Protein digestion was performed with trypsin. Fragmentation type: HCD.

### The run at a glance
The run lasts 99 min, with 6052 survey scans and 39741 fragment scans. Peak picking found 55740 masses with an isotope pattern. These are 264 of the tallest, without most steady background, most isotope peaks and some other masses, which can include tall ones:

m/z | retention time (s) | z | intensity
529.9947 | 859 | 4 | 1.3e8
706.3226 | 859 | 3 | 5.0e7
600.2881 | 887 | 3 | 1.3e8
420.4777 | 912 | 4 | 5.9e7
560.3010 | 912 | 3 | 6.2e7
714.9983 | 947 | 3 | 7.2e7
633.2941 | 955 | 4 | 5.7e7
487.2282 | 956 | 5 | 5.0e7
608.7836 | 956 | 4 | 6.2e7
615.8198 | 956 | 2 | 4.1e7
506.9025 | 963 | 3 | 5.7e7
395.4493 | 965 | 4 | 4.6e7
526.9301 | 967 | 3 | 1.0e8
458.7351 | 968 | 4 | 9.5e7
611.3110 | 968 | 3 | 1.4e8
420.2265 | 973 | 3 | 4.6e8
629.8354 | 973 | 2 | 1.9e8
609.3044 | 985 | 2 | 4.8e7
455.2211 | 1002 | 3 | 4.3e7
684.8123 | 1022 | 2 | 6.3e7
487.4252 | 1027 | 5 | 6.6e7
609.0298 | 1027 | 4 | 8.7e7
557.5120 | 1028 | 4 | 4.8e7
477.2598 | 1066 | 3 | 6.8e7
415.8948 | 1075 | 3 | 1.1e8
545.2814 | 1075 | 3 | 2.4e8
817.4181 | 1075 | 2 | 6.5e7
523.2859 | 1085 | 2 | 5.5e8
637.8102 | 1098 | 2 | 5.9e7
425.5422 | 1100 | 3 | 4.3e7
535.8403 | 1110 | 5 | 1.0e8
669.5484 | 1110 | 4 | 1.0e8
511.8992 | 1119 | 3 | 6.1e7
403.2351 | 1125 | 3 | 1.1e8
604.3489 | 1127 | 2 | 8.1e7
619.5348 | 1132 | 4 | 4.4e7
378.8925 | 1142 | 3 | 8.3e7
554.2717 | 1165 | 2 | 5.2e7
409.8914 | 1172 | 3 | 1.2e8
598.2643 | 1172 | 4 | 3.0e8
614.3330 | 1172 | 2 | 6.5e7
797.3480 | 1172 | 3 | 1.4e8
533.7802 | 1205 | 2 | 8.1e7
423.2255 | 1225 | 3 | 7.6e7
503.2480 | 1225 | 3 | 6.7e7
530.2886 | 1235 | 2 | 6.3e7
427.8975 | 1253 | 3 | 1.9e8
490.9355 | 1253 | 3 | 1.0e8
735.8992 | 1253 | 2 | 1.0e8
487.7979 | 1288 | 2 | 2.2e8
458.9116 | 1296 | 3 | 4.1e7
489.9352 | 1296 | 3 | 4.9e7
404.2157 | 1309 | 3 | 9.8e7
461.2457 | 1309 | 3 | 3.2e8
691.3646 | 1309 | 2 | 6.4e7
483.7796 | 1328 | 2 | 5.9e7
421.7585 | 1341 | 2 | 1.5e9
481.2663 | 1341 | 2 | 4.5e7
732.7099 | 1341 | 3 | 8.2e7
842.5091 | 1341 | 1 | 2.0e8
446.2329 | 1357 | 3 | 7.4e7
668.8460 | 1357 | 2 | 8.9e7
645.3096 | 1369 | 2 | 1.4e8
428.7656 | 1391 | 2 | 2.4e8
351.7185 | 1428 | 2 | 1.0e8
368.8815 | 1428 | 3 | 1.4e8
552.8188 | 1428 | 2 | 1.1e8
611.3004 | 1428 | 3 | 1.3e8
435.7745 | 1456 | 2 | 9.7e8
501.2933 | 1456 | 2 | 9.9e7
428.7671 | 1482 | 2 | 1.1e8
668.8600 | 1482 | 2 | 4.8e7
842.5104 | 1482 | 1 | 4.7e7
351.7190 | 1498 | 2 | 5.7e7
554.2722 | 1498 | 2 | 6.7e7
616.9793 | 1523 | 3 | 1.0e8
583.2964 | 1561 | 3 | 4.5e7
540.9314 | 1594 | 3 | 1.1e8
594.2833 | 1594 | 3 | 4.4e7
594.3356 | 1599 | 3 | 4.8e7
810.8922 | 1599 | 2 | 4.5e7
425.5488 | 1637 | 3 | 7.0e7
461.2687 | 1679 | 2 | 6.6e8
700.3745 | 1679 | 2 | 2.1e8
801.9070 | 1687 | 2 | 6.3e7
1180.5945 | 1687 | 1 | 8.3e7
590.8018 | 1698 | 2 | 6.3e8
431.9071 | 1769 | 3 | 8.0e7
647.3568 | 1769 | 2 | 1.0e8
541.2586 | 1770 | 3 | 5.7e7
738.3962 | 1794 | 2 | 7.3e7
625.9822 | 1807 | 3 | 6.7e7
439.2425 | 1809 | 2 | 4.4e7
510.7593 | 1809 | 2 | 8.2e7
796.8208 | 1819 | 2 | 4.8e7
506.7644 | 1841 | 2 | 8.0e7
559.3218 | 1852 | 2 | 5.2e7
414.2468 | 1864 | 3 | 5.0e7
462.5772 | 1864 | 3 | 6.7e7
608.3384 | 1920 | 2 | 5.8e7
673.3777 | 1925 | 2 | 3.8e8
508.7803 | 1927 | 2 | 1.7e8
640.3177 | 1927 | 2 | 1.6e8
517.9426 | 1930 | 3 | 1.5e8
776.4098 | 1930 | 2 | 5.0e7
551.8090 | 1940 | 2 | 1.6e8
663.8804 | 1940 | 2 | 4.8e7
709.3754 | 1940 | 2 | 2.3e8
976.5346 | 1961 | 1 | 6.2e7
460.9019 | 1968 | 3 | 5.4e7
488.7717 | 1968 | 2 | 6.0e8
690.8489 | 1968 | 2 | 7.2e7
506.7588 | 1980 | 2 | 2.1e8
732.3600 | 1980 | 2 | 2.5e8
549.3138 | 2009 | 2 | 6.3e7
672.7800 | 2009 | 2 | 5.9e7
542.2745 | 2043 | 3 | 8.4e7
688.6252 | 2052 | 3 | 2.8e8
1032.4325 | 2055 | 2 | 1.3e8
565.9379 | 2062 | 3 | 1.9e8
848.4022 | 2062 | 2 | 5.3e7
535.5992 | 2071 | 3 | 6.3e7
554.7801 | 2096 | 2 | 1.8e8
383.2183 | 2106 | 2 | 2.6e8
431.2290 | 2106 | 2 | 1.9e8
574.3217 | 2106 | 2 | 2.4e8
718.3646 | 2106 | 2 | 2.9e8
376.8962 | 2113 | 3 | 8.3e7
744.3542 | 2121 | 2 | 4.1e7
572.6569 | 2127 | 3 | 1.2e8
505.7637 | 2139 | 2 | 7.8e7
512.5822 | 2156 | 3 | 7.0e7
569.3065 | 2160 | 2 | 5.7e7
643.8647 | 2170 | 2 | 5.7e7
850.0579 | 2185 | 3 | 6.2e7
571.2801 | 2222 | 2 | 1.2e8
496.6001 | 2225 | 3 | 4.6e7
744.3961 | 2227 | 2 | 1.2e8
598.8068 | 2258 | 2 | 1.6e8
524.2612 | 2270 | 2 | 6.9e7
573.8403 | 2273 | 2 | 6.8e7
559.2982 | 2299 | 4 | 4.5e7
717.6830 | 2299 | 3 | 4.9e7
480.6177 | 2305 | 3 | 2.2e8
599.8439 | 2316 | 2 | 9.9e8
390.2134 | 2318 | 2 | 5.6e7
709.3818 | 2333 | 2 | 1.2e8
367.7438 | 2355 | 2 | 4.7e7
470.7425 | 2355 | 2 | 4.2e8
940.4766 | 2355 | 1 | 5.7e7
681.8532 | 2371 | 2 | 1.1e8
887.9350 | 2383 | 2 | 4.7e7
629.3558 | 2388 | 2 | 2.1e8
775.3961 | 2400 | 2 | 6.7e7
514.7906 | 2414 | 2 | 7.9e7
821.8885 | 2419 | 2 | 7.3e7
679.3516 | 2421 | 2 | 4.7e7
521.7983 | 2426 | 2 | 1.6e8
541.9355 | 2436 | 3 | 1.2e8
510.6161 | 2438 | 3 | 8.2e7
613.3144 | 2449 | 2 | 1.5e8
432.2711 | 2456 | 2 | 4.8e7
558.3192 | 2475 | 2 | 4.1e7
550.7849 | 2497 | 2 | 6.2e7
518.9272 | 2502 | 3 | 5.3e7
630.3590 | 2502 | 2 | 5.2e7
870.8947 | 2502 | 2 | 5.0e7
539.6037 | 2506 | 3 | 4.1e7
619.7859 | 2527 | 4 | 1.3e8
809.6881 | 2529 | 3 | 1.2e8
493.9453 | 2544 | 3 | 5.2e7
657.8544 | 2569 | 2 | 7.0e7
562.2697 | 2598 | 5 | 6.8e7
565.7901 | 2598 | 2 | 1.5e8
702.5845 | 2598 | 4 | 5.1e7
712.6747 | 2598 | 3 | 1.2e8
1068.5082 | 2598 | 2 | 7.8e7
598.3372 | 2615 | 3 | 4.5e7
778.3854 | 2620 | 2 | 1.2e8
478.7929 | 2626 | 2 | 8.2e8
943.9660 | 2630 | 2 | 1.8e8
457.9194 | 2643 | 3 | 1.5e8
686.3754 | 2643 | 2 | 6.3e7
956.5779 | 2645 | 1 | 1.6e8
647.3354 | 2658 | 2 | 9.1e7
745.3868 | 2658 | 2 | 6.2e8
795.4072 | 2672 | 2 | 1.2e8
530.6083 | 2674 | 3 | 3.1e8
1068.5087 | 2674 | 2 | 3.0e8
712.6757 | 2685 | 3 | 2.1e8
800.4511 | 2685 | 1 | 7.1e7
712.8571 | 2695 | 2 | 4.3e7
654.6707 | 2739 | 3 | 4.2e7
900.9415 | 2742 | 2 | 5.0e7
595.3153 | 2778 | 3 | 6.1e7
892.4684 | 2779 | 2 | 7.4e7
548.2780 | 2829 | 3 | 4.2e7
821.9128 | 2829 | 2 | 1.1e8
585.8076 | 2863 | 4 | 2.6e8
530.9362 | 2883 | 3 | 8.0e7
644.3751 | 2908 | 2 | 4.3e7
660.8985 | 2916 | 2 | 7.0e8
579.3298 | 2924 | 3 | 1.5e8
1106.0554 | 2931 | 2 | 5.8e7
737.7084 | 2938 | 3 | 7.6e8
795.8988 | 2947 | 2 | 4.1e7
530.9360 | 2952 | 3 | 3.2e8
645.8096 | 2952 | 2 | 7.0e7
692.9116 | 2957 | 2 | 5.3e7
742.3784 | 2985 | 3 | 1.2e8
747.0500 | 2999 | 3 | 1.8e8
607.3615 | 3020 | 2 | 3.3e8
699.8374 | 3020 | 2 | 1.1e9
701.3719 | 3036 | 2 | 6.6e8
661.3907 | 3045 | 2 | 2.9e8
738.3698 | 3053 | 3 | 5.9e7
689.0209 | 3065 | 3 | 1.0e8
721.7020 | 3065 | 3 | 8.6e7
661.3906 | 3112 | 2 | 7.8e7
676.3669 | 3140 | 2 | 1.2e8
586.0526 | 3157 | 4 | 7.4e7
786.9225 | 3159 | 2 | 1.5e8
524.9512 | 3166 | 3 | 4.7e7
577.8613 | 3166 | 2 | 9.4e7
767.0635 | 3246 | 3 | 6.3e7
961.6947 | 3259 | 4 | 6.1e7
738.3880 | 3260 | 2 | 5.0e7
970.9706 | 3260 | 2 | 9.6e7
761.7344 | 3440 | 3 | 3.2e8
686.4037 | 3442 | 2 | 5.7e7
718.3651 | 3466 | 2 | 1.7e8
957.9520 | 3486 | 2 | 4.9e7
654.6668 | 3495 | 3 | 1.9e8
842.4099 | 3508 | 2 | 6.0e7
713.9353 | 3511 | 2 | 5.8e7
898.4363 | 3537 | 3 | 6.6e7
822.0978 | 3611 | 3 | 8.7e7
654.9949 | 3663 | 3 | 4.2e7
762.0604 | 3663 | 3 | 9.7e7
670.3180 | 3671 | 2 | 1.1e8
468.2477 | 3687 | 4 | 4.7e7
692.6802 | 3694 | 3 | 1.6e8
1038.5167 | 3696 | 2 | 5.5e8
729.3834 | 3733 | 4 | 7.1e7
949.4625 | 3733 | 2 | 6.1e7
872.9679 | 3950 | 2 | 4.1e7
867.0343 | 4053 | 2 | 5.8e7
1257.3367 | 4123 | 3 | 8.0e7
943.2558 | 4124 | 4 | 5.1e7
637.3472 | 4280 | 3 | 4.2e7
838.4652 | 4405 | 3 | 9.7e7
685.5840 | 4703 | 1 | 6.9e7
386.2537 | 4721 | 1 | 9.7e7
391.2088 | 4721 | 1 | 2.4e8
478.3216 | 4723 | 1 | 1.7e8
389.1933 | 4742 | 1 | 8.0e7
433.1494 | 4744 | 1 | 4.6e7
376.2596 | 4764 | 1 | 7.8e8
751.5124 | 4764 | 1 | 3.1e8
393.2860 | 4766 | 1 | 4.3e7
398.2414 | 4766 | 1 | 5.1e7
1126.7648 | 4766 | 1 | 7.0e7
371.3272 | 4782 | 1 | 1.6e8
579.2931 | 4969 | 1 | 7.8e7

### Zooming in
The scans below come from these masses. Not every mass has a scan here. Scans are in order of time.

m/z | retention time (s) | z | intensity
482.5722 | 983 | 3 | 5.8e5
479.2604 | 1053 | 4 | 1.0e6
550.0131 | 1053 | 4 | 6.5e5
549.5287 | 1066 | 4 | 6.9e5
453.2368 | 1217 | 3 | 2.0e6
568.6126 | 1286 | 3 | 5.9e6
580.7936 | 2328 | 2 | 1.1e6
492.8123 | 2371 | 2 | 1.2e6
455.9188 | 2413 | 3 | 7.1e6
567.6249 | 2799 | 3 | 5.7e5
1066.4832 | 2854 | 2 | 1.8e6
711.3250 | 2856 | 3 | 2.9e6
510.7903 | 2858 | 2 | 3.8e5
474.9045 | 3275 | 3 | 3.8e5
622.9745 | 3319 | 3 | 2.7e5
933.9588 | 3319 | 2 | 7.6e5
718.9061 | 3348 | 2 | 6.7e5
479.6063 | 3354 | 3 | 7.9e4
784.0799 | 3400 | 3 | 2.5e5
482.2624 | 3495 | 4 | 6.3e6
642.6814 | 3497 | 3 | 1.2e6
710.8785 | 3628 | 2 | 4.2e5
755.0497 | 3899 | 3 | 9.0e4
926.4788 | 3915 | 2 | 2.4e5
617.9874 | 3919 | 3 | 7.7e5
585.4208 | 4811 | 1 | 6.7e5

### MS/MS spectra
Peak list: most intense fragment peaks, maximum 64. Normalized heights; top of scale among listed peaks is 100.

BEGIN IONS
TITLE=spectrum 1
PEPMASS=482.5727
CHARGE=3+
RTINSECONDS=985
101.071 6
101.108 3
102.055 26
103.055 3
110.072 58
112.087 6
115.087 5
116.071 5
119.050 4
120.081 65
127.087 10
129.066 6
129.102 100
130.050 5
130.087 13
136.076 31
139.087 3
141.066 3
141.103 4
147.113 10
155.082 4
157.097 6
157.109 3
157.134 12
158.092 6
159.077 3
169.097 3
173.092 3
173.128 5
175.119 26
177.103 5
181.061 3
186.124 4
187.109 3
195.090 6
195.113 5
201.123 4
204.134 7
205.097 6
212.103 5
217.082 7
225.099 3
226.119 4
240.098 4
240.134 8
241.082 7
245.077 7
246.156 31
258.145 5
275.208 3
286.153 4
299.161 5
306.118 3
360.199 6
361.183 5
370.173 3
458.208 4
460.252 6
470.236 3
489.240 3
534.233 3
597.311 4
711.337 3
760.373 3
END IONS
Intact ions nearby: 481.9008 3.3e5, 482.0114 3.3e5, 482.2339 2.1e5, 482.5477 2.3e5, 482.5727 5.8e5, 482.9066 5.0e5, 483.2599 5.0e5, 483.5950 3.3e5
Identified fragments:
175.119,y1
246.156,y2
361.183,y3
460.252,y4
597.311,y5
299.161,y5^2
760.373,y6
157.109,y1-18
158.092,y1-17
157.134,a2
101.108,imm K
102.055,imm E
110.072,imm H
112.087,imm R-17
136.076,imm Y
Rank 1: ALKEEDYHVDAR
Estimated probability: 0.99

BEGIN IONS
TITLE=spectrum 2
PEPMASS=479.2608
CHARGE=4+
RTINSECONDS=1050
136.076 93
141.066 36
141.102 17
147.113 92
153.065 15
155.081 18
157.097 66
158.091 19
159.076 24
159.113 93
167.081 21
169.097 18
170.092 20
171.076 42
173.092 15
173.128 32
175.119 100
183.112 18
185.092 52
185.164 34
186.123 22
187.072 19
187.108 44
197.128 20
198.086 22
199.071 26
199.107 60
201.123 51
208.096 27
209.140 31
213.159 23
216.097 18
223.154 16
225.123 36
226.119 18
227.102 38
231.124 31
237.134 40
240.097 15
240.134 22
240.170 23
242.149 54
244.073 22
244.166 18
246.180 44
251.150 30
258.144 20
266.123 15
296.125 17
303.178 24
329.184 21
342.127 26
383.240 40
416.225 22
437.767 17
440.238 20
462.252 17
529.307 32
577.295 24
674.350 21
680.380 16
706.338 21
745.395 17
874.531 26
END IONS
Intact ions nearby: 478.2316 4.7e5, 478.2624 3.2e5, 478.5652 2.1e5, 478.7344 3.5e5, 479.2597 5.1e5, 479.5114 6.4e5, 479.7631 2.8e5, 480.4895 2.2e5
Identified fragments:
147.113,y1
246.180,y2
383.240,y3
874.531,y7
437.767,y7^2
680.380,y12^2
242.149,b2
329.184,b3
225.123,b2-17
Rank 1: LQSPEDGQGKHQIIHVK
Estimated probability: 0.90

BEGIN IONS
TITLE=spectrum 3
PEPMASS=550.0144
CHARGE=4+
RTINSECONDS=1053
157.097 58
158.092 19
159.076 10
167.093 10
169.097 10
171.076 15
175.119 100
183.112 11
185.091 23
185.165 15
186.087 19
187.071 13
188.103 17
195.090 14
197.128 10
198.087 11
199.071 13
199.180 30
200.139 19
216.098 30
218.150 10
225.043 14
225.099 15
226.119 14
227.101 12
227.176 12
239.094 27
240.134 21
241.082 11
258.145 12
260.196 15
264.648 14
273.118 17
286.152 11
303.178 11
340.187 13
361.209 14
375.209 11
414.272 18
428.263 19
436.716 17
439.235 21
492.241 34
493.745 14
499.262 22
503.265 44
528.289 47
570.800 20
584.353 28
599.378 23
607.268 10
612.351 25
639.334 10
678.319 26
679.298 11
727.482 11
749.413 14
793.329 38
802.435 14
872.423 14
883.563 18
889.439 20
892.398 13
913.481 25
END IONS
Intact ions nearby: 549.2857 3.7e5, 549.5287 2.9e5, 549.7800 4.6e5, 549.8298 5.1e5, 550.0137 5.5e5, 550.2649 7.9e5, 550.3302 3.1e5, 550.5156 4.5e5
Identified fragments:
175.119,y1
492.241,y4
607.268,y5
793.329,y7
892.398,y8
499.262,b4
612.351,b5
375.209,b6^2
439.235,b7^2
503.265,b9^2
158.092,y1-17
273.118,y2-17
584.353,a5
Rank 1: VRDQIHQAGYHVDADTTDR
Estimated probability: 0.99

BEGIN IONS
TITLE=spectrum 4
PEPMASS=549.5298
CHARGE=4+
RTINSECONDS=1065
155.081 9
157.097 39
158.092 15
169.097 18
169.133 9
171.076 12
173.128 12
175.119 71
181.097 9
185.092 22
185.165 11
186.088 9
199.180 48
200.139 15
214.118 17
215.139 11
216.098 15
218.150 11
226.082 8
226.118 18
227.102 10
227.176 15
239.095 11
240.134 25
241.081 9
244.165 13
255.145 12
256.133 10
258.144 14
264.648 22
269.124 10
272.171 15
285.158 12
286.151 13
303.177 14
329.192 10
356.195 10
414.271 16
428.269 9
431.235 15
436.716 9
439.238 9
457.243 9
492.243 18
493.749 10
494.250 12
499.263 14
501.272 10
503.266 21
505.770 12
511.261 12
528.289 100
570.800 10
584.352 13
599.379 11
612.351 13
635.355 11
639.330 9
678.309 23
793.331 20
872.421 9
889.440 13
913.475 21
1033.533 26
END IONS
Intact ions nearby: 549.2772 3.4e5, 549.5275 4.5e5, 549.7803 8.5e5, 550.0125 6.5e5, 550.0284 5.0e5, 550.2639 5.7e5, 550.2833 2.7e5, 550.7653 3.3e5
Identified fragments:
175.119,y1
303.177,y2
431.235,y3
528.289,y4
264.648,y4^2
227.176,b2
158.092,y1-17
286.151,y2-17
511.261,y4-17
256.133,y4-17^2
199.180,a2
Rank 1: ILENQK(cam)QSHFADAQPQQR
Estimated probability: 0.10
Lower-ranked matches: (cam)-ILENQKQSHFADAQPQQR, 0.10; ILENQKQSH(cam)FADAQPQQR, 0.10
The fragments leave the site open.

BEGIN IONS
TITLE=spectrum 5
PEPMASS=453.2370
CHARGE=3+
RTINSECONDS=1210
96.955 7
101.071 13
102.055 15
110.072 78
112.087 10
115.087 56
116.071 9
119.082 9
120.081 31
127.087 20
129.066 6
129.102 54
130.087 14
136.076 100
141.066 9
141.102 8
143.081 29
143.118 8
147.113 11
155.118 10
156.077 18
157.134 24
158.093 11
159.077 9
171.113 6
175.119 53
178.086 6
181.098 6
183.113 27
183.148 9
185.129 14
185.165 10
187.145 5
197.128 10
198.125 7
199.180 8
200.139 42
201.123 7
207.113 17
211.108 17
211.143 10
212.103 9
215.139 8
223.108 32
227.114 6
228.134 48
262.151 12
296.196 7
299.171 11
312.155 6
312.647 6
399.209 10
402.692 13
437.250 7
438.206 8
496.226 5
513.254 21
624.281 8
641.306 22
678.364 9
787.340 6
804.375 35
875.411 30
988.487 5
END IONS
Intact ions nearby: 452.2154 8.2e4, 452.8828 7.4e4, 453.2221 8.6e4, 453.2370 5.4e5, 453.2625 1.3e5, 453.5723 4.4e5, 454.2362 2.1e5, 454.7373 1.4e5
Identified fragments:
175.119,y1
262.151,y2
399.209,y3
513.254,y4
641.306,y5
804.375,y6
402.692,y6^2
875.411,y7
438.206,y7^2
988.487,y8
143.081,b2
158.093,y1-17
496.226,y4-17
624.281,y5-17
312.155,y5-18^2
312.647,y5-17^2
787.340,y6-17
115.087,a2
157.134,int. AL-28
185.129,int. AL
200.139,int. LN-28
228.134,int. LN
299.171,int. ALN
101.071,imm Q
110.072,imm H
112.087,imm R-17
136.076,imm Y
Rank 1: AALNLAYQNHSR
Estimated probability: 0.99

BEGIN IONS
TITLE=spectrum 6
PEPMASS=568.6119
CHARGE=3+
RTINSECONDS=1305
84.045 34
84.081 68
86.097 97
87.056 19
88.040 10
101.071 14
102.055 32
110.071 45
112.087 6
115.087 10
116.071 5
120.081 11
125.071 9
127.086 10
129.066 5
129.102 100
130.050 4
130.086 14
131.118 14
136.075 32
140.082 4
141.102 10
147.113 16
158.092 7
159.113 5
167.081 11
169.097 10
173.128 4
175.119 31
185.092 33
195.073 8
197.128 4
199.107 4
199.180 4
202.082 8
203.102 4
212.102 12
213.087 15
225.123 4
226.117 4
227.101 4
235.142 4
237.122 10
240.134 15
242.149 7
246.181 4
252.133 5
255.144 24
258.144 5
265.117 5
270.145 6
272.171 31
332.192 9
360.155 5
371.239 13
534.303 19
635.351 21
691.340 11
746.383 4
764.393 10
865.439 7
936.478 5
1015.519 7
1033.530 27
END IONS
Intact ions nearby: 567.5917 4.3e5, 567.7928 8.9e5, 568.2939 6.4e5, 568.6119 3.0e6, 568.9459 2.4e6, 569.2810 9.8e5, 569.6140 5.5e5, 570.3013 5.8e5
Identified fragments:
175.119,y1
272.171,y2
371.239,y3
534.303,y4
635.351,y5
764.393,y6
865.439,y7
936.478,y8
1033.530,y9
213.087,b2
158.092,y1-17
255.144,y2-17
1015.519,y9-18
88.040,a1
185.092,a2
252.133,int. PAT-18
270.145,int. PAT
84.045,imm E-18
84.081,imm K-17
87.056,imm N
102.055,imm E
112.087,imm R-17
136.075,imm Y
Rank 1: DPNSEKPATETYVPR
Estimated probability: 0.99

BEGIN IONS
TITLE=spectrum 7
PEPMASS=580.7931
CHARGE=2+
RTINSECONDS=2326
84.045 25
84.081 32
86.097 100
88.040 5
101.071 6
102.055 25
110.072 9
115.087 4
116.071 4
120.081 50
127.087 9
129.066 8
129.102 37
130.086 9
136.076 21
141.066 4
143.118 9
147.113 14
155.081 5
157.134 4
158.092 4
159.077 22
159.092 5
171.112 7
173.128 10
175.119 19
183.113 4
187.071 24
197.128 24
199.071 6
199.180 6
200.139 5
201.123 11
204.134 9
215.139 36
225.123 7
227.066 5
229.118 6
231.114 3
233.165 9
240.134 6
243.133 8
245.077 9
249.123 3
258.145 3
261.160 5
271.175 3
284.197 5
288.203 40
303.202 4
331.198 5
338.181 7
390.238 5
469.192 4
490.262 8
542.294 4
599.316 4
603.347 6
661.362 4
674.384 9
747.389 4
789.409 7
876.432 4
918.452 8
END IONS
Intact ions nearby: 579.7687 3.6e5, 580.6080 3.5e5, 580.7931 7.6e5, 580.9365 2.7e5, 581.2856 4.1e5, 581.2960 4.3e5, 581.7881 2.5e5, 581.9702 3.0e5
Identified fragments:
175.119,y1
288.203,y2
490.262,y4
603.347,y5
674.384,y6
789.409,y7
918.452,y8
243.133,b2
158.092,y1-17
271.175,y2-17
225.123,b2-18
469.192,b4-18
102.055,a1
215.139,a2
84.045,imm E-18
86.097,imm L/I
88.040,imm D
Rank 1: EIEDAISDLR
Estimated probability: 0.99

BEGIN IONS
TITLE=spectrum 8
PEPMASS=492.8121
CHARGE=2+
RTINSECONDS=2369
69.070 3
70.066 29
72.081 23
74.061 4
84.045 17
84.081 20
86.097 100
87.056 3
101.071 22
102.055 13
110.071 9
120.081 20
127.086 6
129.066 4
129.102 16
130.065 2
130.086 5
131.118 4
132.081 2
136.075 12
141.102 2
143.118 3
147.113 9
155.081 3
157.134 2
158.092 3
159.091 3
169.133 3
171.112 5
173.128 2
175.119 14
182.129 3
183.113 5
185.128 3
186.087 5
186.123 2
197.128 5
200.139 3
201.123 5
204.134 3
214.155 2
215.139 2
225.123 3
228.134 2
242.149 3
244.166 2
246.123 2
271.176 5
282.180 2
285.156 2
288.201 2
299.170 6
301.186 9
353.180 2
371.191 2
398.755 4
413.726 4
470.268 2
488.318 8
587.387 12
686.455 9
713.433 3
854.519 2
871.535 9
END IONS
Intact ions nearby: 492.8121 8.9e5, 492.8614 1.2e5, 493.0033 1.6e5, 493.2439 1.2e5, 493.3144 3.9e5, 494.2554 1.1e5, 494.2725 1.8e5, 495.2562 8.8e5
Identified fragments:
175.119,y1
288.201,y2
488.318,y4
587.387,y5
686.455,y6
871.535,y8
171.112,b2
299.170,b3
158.092,y1-17
398.755,y7-18^2
143.118,a2
271.176,a3
173.128,int. SL-28
183.113,int. SL-18
186.087,int. GQ
200.139,int. QV-28
201.123,int. SL
228.134,int. QV
285.156,int. GQV
72.081,imm V
84.045,imm Q-17
86.097,imm L/I
101.071,imm Q
Rank 1: IGQVVSLLR
Estimated probability: 0.99

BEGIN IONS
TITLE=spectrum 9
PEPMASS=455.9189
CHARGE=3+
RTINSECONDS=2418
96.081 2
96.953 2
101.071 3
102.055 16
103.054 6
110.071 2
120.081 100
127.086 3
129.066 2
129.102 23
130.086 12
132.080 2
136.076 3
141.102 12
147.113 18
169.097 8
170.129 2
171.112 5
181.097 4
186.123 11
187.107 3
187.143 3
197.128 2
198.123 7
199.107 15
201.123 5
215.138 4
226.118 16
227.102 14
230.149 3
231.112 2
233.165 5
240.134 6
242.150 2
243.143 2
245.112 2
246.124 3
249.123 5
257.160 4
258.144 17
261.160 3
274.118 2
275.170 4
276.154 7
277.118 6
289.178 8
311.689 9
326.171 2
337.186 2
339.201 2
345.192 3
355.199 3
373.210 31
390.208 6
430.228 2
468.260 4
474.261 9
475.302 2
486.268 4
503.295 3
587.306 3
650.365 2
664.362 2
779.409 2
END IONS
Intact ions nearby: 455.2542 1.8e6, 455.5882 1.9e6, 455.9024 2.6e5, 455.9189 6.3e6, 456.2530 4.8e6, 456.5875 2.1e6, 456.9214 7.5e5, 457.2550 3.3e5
Identified fragments:
147.113,y1
276.154,y2
373.210,y3
187.107,y3^2
474.261,y4
390.208,b3
503.295,b4
650.365,b5
779.409,b6
129.102,y1-18
130.086,y1-17
258.144,y2-18
355.199,y3-18
486.268,b4-17
243.143,b4-18^2
475.302,a4
171.112,int. TP-28
181.097,int. TP-18
186.123,int. GK
187.143,int. IT-28
197.128,int. IT-18
199.107,int. TP
215.138,int. IT
227.102,int. PE
233.165,int. LF-28
249.123,int. FE-28
261.160,int. LF
277.118,int. FE
102.055,imm E
120.081,imm F
Rank 1: (cam)-FGKLFEITPEK
Estimated probability: 0.45
Lower-ranked matches: FGK(cam)LFEITPEK, 0.30
The fragments leave the site open.

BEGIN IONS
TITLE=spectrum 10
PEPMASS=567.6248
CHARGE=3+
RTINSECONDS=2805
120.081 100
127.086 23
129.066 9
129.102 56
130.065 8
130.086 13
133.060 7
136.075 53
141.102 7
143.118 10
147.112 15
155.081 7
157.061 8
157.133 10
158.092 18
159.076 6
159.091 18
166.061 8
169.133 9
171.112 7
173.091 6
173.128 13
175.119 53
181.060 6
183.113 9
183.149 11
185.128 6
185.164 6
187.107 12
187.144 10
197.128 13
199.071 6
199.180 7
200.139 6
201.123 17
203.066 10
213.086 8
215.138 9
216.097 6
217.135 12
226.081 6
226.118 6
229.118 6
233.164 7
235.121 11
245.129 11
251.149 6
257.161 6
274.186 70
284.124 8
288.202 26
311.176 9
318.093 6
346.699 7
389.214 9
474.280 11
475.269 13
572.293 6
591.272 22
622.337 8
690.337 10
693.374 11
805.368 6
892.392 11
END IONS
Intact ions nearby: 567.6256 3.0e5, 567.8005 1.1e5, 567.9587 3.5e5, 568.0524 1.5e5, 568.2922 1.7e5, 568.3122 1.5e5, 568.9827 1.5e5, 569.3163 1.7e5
Identified fragments:
175.119,y1
274.186,y2
389.214,y3
591.272,y5
690.337,y6
805.368,y7
892.392,y8
158.092,y1-17
257.161,y2-17
474.280,b4-18
475.269,b4-17
622.337,b5-17
311.176,b5-18^2
693.374,b6-17
346.699,b6-18^2
318.093,int. SDD
120.081,imm F
Rank 1: QLLHFAVSDVSDDVR
Estimated probability: 0.99

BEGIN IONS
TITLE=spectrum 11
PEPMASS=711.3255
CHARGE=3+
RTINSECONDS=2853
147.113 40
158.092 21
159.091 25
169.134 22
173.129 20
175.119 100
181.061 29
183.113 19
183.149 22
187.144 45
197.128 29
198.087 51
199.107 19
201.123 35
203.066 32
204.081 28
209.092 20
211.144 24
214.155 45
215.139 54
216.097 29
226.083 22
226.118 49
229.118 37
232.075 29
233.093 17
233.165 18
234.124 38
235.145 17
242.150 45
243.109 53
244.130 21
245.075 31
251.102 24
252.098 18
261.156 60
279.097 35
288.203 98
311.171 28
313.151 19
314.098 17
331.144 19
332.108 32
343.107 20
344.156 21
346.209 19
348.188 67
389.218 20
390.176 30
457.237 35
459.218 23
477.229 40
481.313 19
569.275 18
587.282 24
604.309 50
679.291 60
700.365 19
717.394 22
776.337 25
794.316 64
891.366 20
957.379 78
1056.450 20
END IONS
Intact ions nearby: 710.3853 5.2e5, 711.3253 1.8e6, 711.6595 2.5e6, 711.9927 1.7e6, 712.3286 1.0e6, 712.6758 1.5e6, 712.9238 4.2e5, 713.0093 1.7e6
Identified fragments:
147.113,y1
261.156,y2
348.188,y3
477.229,y4
679.291,y6
794.316,y7
957.379,y8
1056.450,y9
215.139,b2
457.237,b4
604.309,b5
717.394,b6
244.130,y2-17
459.218,y4-18
331.144,y6-18^2
197.128,b2-18
311.171,b3-18
587.282,b5-17
700.365,b6-17
187.144,a2
314.098,int. SDE-18
332.108,int. SDE
344.156,int. TNQ
389.218,int. QFL
390.176,int. NQF
Rank 1: LTNQFLQC(cam)AVYDSDESNK
Estimated probability: 0.99

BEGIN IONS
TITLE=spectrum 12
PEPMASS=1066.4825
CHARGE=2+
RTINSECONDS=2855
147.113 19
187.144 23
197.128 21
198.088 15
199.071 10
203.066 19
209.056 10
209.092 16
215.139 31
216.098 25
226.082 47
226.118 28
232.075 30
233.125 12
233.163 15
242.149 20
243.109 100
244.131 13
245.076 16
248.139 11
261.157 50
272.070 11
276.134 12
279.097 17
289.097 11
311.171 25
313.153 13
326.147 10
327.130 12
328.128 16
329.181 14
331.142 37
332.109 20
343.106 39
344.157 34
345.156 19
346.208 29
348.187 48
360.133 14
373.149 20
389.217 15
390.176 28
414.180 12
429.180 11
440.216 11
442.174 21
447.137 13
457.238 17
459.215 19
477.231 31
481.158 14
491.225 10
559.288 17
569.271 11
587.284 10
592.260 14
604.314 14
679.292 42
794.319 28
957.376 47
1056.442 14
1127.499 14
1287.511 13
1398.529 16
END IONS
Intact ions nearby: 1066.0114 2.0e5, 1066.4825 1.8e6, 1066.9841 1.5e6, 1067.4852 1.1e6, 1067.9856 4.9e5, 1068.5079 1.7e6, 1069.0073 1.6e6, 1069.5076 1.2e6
The same neutral mass as scan 11, in a different charge state and at about the same time. The peaks in common include that scan's y1, y2, y3, y4, y6, y7, y8 and y9.
Identified fragments:
147.113,y1
261.157,y2
348.187,y3
477.231,y4
592.260,y5
679.292,y6
794.319,y7
957.376,y8
1056.442,y9
1127.499,y10
1287.511,y11
215.139,b2
329.181,b3
457.238,b4
604.314,b5
244.131,y2-17
459.215,y4-18
1398.529,y12-17
197.128,b2-18
311.171,b3-18
440.216,b4-17
587.284,b5-17
187.144,a2
326.147,int. TNQ-18
331.142,int. C(cam)AV
332.109,int. SDE
344.157,int. TNQ
360.133,int. QC(cam)A
389.217,int. QFL
390.176,int. NQF
447.137,int. DSDE
481.158,int. YDSD
491.225,int. TNQF
Rank 1: LTNQFLQC(cam)AVYDSDESNK
Estimated probability: 0.99

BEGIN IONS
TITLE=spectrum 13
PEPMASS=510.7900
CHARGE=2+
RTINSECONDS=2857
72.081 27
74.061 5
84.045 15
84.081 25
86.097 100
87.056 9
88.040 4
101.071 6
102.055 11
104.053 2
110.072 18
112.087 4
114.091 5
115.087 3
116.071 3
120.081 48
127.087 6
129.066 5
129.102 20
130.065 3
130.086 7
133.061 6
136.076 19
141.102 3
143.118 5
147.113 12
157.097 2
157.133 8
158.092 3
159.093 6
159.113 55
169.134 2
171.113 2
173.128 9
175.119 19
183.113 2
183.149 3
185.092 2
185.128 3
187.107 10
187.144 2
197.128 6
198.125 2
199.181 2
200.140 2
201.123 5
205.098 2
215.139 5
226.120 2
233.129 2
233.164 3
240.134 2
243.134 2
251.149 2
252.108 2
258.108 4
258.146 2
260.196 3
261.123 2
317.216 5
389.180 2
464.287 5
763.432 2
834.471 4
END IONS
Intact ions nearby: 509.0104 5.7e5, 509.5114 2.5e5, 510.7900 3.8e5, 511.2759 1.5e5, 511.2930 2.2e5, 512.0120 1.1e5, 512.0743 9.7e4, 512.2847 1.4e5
Identified fragments:
147.113,y1
260.196,y2
317.216,y3
464.287,y4
763.432,y7
834.471,y8
187.107,b2
258.146,b3
129.102,y1-18
130.086,y1-17
240.134,b3-18
159.113,a2
101.071,int. AG-28
129.066,int. AG
143.118,int. VA-28
171.113,int. VA
205.098,int. FG
215.139,int. EI-28
243.134,int. EI
258.108,int. AGE
72.081,imm V
84.045,imm E-18
84.081,imm K-17
86.097,imm L/I
102.055,imm E
120.081,imm F
Rank 1: SVAGEIFGLK
Estimated probability: 0.99

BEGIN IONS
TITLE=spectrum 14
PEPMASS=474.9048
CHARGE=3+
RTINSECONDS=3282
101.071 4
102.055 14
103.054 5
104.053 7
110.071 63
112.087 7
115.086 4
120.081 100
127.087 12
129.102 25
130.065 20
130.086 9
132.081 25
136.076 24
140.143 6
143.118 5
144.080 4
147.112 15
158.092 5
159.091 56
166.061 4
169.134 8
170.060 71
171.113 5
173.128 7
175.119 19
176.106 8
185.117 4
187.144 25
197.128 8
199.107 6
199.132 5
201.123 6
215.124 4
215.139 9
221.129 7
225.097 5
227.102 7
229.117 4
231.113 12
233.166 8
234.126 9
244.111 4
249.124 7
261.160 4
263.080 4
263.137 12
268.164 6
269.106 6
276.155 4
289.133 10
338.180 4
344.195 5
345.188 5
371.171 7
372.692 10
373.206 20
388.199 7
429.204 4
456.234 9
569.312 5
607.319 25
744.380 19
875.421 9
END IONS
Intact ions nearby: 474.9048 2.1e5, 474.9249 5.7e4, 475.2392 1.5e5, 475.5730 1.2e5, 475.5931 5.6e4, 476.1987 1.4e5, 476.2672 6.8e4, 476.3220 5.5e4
Identified fragments:
263.137,y2
607.319,y5
744.380,y6
372.692,y6^2
875.421,y7
429.204,y7-18^2
345.188,int. STR
104.053,imm M
110.071,imm H
112.087,imm R-17
120.081,imm F
159.091,imm W
Rank 1: WFTLMHSTRPF
Estimated probability: 0.60

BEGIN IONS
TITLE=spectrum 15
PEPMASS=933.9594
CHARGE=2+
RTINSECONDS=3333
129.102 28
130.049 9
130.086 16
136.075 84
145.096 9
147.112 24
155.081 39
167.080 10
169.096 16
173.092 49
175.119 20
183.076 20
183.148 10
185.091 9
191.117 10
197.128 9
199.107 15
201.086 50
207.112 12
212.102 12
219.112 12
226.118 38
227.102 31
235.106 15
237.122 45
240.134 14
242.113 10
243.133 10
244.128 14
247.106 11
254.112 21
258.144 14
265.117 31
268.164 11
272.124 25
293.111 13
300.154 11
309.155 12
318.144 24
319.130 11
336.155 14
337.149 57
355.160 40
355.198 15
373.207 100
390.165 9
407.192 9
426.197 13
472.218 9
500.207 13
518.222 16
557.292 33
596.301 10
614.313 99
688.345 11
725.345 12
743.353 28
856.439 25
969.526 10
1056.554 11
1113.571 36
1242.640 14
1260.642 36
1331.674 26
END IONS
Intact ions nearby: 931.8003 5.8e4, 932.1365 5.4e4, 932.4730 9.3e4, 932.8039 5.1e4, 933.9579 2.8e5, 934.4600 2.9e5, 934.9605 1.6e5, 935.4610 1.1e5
Identified fragments:
147.112,y1
373.207,y3
557.292,y5
614.313,y6
743.353,y7
856.439,y8
969.526,y9
1056.554,y10
1113.571,y11
1260.642,y12
1331.674,y13
201.086,b2
272.124,b3
129.102,y1-18
130.086,y1-17
258.144,y2-18
355.198,y3-18
596.301,y6-18
725.345,y7-18
1242.640,y12-18
183.076,b2-18
254.112,b3-18
355.160,b4-18
518.222,b5-18
173.092,a2
244.128,a3
155.081,int. GP
167.080,int. PS-18
185.091,int. PS
191.117,int. AF-28
199.107,int. PE-28
207.112,int. YA-28
219.112,int. AF
227.102,int. PE
235.106,int. YA
237.122,int. TY-28
242.113,int. GPS
243.133,int. LE
247.106,int. TY-18
265.117,int. TY
300.154,int. LEG
318.144,int. ATY-18
336.155,int. ATY
407.192,int. AATY
136.075,imm Y
Rank 1: EAATYAFGSILEGPSPEK
Estimated probability: 0.99

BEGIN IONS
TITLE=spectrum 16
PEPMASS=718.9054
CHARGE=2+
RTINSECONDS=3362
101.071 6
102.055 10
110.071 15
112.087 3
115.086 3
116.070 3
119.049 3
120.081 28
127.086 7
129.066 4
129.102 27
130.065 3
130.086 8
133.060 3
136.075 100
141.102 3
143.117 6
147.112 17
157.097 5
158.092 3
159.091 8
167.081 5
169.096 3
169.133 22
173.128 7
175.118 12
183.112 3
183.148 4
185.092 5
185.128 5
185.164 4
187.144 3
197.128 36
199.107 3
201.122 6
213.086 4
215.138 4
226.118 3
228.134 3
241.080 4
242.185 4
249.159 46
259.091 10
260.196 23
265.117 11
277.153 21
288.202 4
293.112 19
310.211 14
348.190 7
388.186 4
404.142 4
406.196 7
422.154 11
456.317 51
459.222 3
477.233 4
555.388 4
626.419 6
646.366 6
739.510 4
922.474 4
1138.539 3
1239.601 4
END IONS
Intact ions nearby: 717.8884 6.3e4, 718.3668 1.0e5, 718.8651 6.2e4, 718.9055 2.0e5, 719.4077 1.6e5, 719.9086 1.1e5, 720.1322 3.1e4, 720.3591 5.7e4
Identified fragments:
147.112,y1
260.196,y2
456.317,y4
555.388,y5
626.419,y6
739.510,y7
277.153,b2
406.196,b3
129.102,y1-18
130.086,y1-17
242.185,y2-18
388.186,b3-18
249.159,a2
169.133,int. VP-28
185.128,int. LA
197.128,int. VP
241.080,int. EE-18
259.091,int. EE
265.117,int. YE-28
293.112,int. YE
310.211,int. PVI
348.190,int. YLA
404.142,int. YEE-18
422.154,int. YEE
477.233,int. EYLA
102.055,imm E
136.075,imm Y
Rank 1: IYEEYLAVPVIK
Estimated probability: 0.99

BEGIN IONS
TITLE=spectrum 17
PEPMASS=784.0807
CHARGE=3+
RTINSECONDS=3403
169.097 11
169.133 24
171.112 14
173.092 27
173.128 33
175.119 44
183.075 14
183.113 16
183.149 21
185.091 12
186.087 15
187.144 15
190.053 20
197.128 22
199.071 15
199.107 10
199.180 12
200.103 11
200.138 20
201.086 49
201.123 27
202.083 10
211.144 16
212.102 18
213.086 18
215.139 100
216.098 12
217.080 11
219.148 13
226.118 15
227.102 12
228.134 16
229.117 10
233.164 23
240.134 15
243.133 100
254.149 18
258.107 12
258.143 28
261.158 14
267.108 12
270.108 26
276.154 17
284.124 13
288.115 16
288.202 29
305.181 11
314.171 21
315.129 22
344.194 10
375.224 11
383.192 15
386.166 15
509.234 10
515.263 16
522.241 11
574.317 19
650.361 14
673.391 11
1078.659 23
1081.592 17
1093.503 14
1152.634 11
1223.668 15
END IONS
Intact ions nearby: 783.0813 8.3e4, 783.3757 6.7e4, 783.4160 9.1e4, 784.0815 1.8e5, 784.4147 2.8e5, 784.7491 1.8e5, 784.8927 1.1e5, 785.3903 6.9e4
Identified fragments:
276.154,y2
375.224,y3
574.317,y5
673.391,y6
1081.592,y10
1152.634,y11
1223.668,y12
243.133,b2
314.171,b3
258.143,y2-18
215.139,a2
270.108,int. AES-18
288.115,int. AES
315.129,int. AEN
386.166,int. AENA
Rank 1: IEAESIAENAVAAHSALVAQVEK
Estimated probability: 0.90

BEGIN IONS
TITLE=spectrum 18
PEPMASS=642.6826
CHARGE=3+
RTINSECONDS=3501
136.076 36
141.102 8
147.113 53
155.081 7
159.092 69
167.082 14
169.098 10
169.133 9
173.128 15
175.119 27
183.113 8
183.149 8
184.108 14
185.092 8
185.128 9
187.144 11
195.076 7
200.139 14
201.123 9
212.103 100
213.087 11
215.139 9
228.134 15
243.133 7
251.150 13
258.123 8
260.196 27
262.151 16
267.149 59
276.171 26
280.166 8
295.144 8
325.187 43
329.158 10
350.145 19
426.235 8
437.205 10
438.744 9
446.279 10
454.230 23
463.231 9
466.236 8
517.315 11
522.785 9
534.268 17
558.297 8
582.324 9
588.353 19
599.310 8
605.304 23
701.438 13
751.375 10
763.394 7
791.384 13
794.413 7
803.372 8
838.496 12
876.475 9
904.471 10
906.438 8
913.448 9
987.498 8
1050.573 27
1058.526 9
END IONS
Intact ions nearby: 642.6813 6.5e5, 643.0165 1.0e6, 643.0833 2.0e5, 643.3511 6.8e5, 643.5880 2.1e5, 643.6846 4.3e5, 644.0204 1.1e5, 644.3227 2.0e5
Identified fragments:
147.113,y1
260.196,y2
446.279,y3
517.315,y4
588.353,y5
701.438,y6
838.496,y7
1050.573,y9
295.144,b2
876.475,b7
267.149,a2
325.187,int. PNL
350.145,int. PDH
454.230,int. PNLE
463.231,int. PDHL
534.268,int. PDHLA
605.304,int. PDHLAA
159.092,imm W
Rank 1: FFKPNLEPDHLAAWLK
Estimated probability: 0.99

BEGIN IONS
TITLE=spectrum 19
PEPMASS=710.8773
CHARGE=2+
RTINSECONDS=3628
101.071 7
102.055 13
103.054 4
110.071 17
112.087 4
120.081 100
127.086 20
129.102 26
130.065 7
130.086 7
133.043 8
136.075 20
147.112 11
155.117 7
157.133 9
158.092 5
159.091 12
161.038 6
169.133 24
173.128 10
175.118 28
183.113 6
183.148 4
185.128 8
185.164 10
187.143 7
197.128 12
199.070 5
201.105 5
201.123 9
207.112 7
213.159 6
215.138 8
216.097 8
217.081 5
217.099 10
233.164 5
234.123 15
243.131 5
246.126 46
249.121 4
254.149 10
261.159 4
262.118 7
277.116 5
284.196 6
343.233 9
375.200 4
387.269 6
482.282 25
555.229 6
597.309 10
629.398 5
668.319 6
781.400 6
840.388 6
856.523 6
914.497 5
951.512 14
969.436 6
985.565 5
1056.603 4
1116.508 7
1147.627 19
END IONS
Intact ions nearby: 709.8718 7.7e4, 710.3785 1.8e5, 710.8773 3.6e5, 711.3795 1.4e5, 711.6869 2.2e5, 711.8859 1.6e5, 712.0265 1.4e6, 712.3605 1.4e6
Identified fragments:
175.118,y1
555.229,y4
668.319,y5
781.400,y6
951.512,y8
1147.627,y10
158.092,y1-17
133.043,a1
246.126,a2
254.149,int. PVG
284.196,int. GLL
112.087,imm R-17
136.075,imm Y
Rank 1: C(cam)IPVGLLIGYC(cam)R
Estimated probability: 0.99

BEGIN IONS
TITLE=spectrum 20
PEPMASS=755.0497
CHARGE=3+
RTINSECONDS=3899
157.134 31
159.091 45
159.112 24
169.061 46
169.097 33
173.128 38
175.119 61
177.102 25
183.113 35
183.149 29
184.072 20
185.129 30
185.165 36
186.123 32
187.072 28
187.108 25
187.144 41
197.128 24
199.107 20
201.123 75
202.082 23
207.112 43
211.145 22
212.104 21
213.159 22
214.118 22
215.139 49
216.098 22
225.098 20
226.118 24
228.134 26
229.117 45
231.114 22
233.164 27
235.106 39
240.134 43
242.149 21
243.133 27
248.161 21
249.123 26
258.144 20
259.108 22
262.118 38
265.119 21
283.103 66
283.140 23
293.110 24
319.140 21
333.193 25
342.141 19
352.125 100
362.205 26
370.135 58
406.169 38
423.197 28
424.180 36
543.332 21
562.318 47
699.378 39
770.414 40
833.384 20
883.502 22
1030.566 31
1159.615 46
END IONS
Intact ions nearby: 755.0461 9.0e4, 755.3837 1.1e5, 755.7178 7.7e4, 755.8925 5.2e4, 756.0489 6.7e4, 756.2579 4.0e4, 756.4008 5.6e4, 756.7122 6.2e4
Identified fragments:
248.161,y2
362.205,y3
562.318,y5
699.378,y6
770.414,y7
883.502,y8
1030.566,y9
1159.615,y10
187.072,b2
169.061,b2-18
283.103,b3-18
370.135,b4-18
240.134,int. LSG-18
258.144,int. LSG
319.140,int. GFN
Rank 1: EGNSVLSGFNVEFLAHSLNTK
Estimated probability: 0.90

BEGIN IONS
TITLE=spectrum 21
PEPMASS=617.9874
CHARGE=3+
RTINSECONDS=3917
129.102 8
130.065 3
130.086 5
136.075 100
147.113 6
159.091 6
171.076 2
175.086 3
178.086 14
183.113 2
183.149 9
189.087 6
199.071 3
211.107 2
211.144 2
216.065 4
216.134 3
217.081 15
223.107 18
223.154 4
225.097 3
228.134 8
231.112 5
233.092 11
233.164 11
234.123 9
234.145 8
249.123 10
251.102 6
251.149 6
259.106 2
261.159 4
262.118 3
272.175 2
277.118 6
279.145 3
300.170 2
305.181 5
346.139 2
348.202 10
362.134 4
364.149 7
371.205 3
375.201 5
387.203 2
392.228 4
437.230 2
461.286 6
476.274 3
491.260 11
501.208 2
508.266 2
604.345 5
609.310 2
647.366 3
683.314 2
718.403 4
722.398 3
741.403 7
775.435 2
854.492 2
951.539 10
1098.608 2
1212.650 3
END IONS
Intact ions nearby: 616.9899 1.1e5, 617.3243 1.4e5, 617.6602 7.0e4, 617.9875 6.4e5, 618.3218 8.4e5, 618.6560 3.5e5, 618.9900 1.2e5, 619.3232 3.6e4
Identified fragments:
147.113,y1
234.145,y2
305.181,y3
491.260,y4
604.345,y5
741.403,y6
371.205,y6^2
854.492,y7
951.539,y8
476.274,y8^2
1098.608,y9
1212.650,y10
251.102,b2
129.102,y1-18
130.086,y1-17
216.134,y2-18
233.092,b2-18
362.134,b3-18
223.107,a2
183.149,int. PI-28
189.087,int. SE-28
199.071,int. SE-18
211.144,int. PI
217.081,int. SE
223.154,int. IH-28
228.134,int. IN
233.164,int. FI-28
234.123,int. NF-28
249.123,int. EF-28
251.149,int. IH
259.106,int. EF-18
261.159,int. FI
262.118,int. NF
272.175,int. IW-28
277.118,int. EF
300.170,int. IW
346.139,int. SEF-18
348.202,int. PIH
364.149,int. SEF
375.201,int. FIN
437.230,int. HIW
461.286,int. PIHI
508.266,int. HIWA
647.366,int. PIHIW
718.403,int. PIHIWA
136.075,imm Y
159.091,imm W
Rank 1: YSEFINFPIHIWASK
Estimated probability: 0.99

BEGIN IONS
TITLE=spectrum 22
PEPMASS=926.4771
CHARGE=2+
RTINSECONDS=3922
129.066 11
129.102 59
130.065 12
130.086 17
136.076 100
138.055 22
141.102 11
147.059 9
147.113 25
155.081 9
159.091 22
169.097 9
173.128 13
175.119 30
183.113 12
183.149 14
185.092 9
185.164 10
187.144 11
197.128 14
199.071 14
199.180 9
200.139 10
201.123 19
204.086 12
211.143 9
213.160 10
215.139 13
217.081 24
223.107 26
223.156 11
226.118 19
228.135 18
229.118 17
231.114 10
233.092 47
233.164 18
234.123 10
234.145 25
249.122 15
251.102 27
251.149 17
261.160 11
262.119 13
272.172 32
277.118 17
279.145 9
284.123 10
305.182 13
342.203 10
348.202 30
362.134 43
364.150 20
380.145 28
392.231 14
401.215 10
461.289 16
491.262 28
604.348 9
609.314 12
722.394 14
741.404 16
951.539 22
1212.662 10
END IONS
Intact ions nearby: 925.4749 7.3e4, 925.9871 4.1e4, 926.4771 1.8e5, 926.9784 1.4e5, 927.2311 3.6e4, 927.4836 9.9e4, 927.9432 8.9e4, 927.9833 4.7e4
The same neutral mass as scan 21, in a different charge state and at about the same time. Recurring here: scan 21's y1, y2, y3, y4, y5, y6, y8 and y10.
Identified fragments:
147.113,y1
234.145,y2
305.182,y3
491.262,y4
604.348,y5
741.404,y6
951.539,y8
1212.662,y10
251.102,b2
380.145,b3
129.102,y1-18
130.086,y1-17
233.092,b2-18
362.134,b3-18
223.107,a2
348.202,int. PIH
364.150,int. SEF
461.289,int. PIHI
136.076,imm Y
159.091,imm W
Rank 1: YSEFINFPIHIWASK
Estimated probability: 0.99

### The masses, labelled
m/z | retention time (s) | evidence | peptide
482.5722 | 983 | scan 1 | ALKEEDYHVDAR
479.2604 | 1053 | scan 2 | LQSPEDGQGKHQIIHVK
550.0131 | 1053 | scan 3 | VRDQIHQAGYHVDADTTDR
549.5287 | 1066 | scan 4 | ILENQK(cam)QSHFADAQPQQR (only a guess)
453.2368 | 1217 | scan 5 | AALNLAYQNHSR
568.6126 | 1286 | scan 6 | DPNSEKPATETYVPR
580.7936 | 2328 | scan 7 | EIEDAISDLR
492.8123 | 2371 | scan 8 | IGQVVSLLR
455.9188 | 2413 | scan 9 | (cam)-FGKLFEITPEK (only a guess)
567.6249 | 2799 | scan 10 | QLLHFAVSDVSDDVR
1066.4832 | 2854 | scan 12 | LTNQFLQC(cam)AVYDSDESNK
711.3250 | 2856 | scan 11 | LTNQFLQC(cam)AVYDSDESNK
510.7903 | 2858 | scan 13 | SVAGEIFGLK
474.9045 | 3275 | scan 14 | WFTLMHSTRPF (uncertain)
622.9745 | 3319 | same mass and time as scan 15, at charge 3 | EAATYAFGSILEGPSPEK
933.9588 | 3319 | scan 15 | EAATYAFGSILEGPSPEK
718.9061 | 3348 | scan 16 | IYEEYLAVPVIK
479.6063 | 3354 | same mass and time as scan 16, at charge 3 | IYEEYLAVPVIK
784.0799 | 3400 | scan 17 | IEAESIAENAVAAHSALVAQVEK
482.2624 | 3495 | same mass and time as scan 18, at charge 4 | FFKPNLEPDHLAAWLK
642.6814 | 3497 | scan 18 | FFKPNLEPDHLAAWLK
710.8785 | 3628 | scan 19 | C(cam)IPVGLLIGYC(cam)R
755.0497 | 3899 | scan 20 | EGNSVLSGFNVEFLAHSLNTK
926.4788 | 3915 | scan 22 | YSEFINFPIHIWASK
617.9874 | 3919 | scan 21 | YSEFINFPIHIWASK
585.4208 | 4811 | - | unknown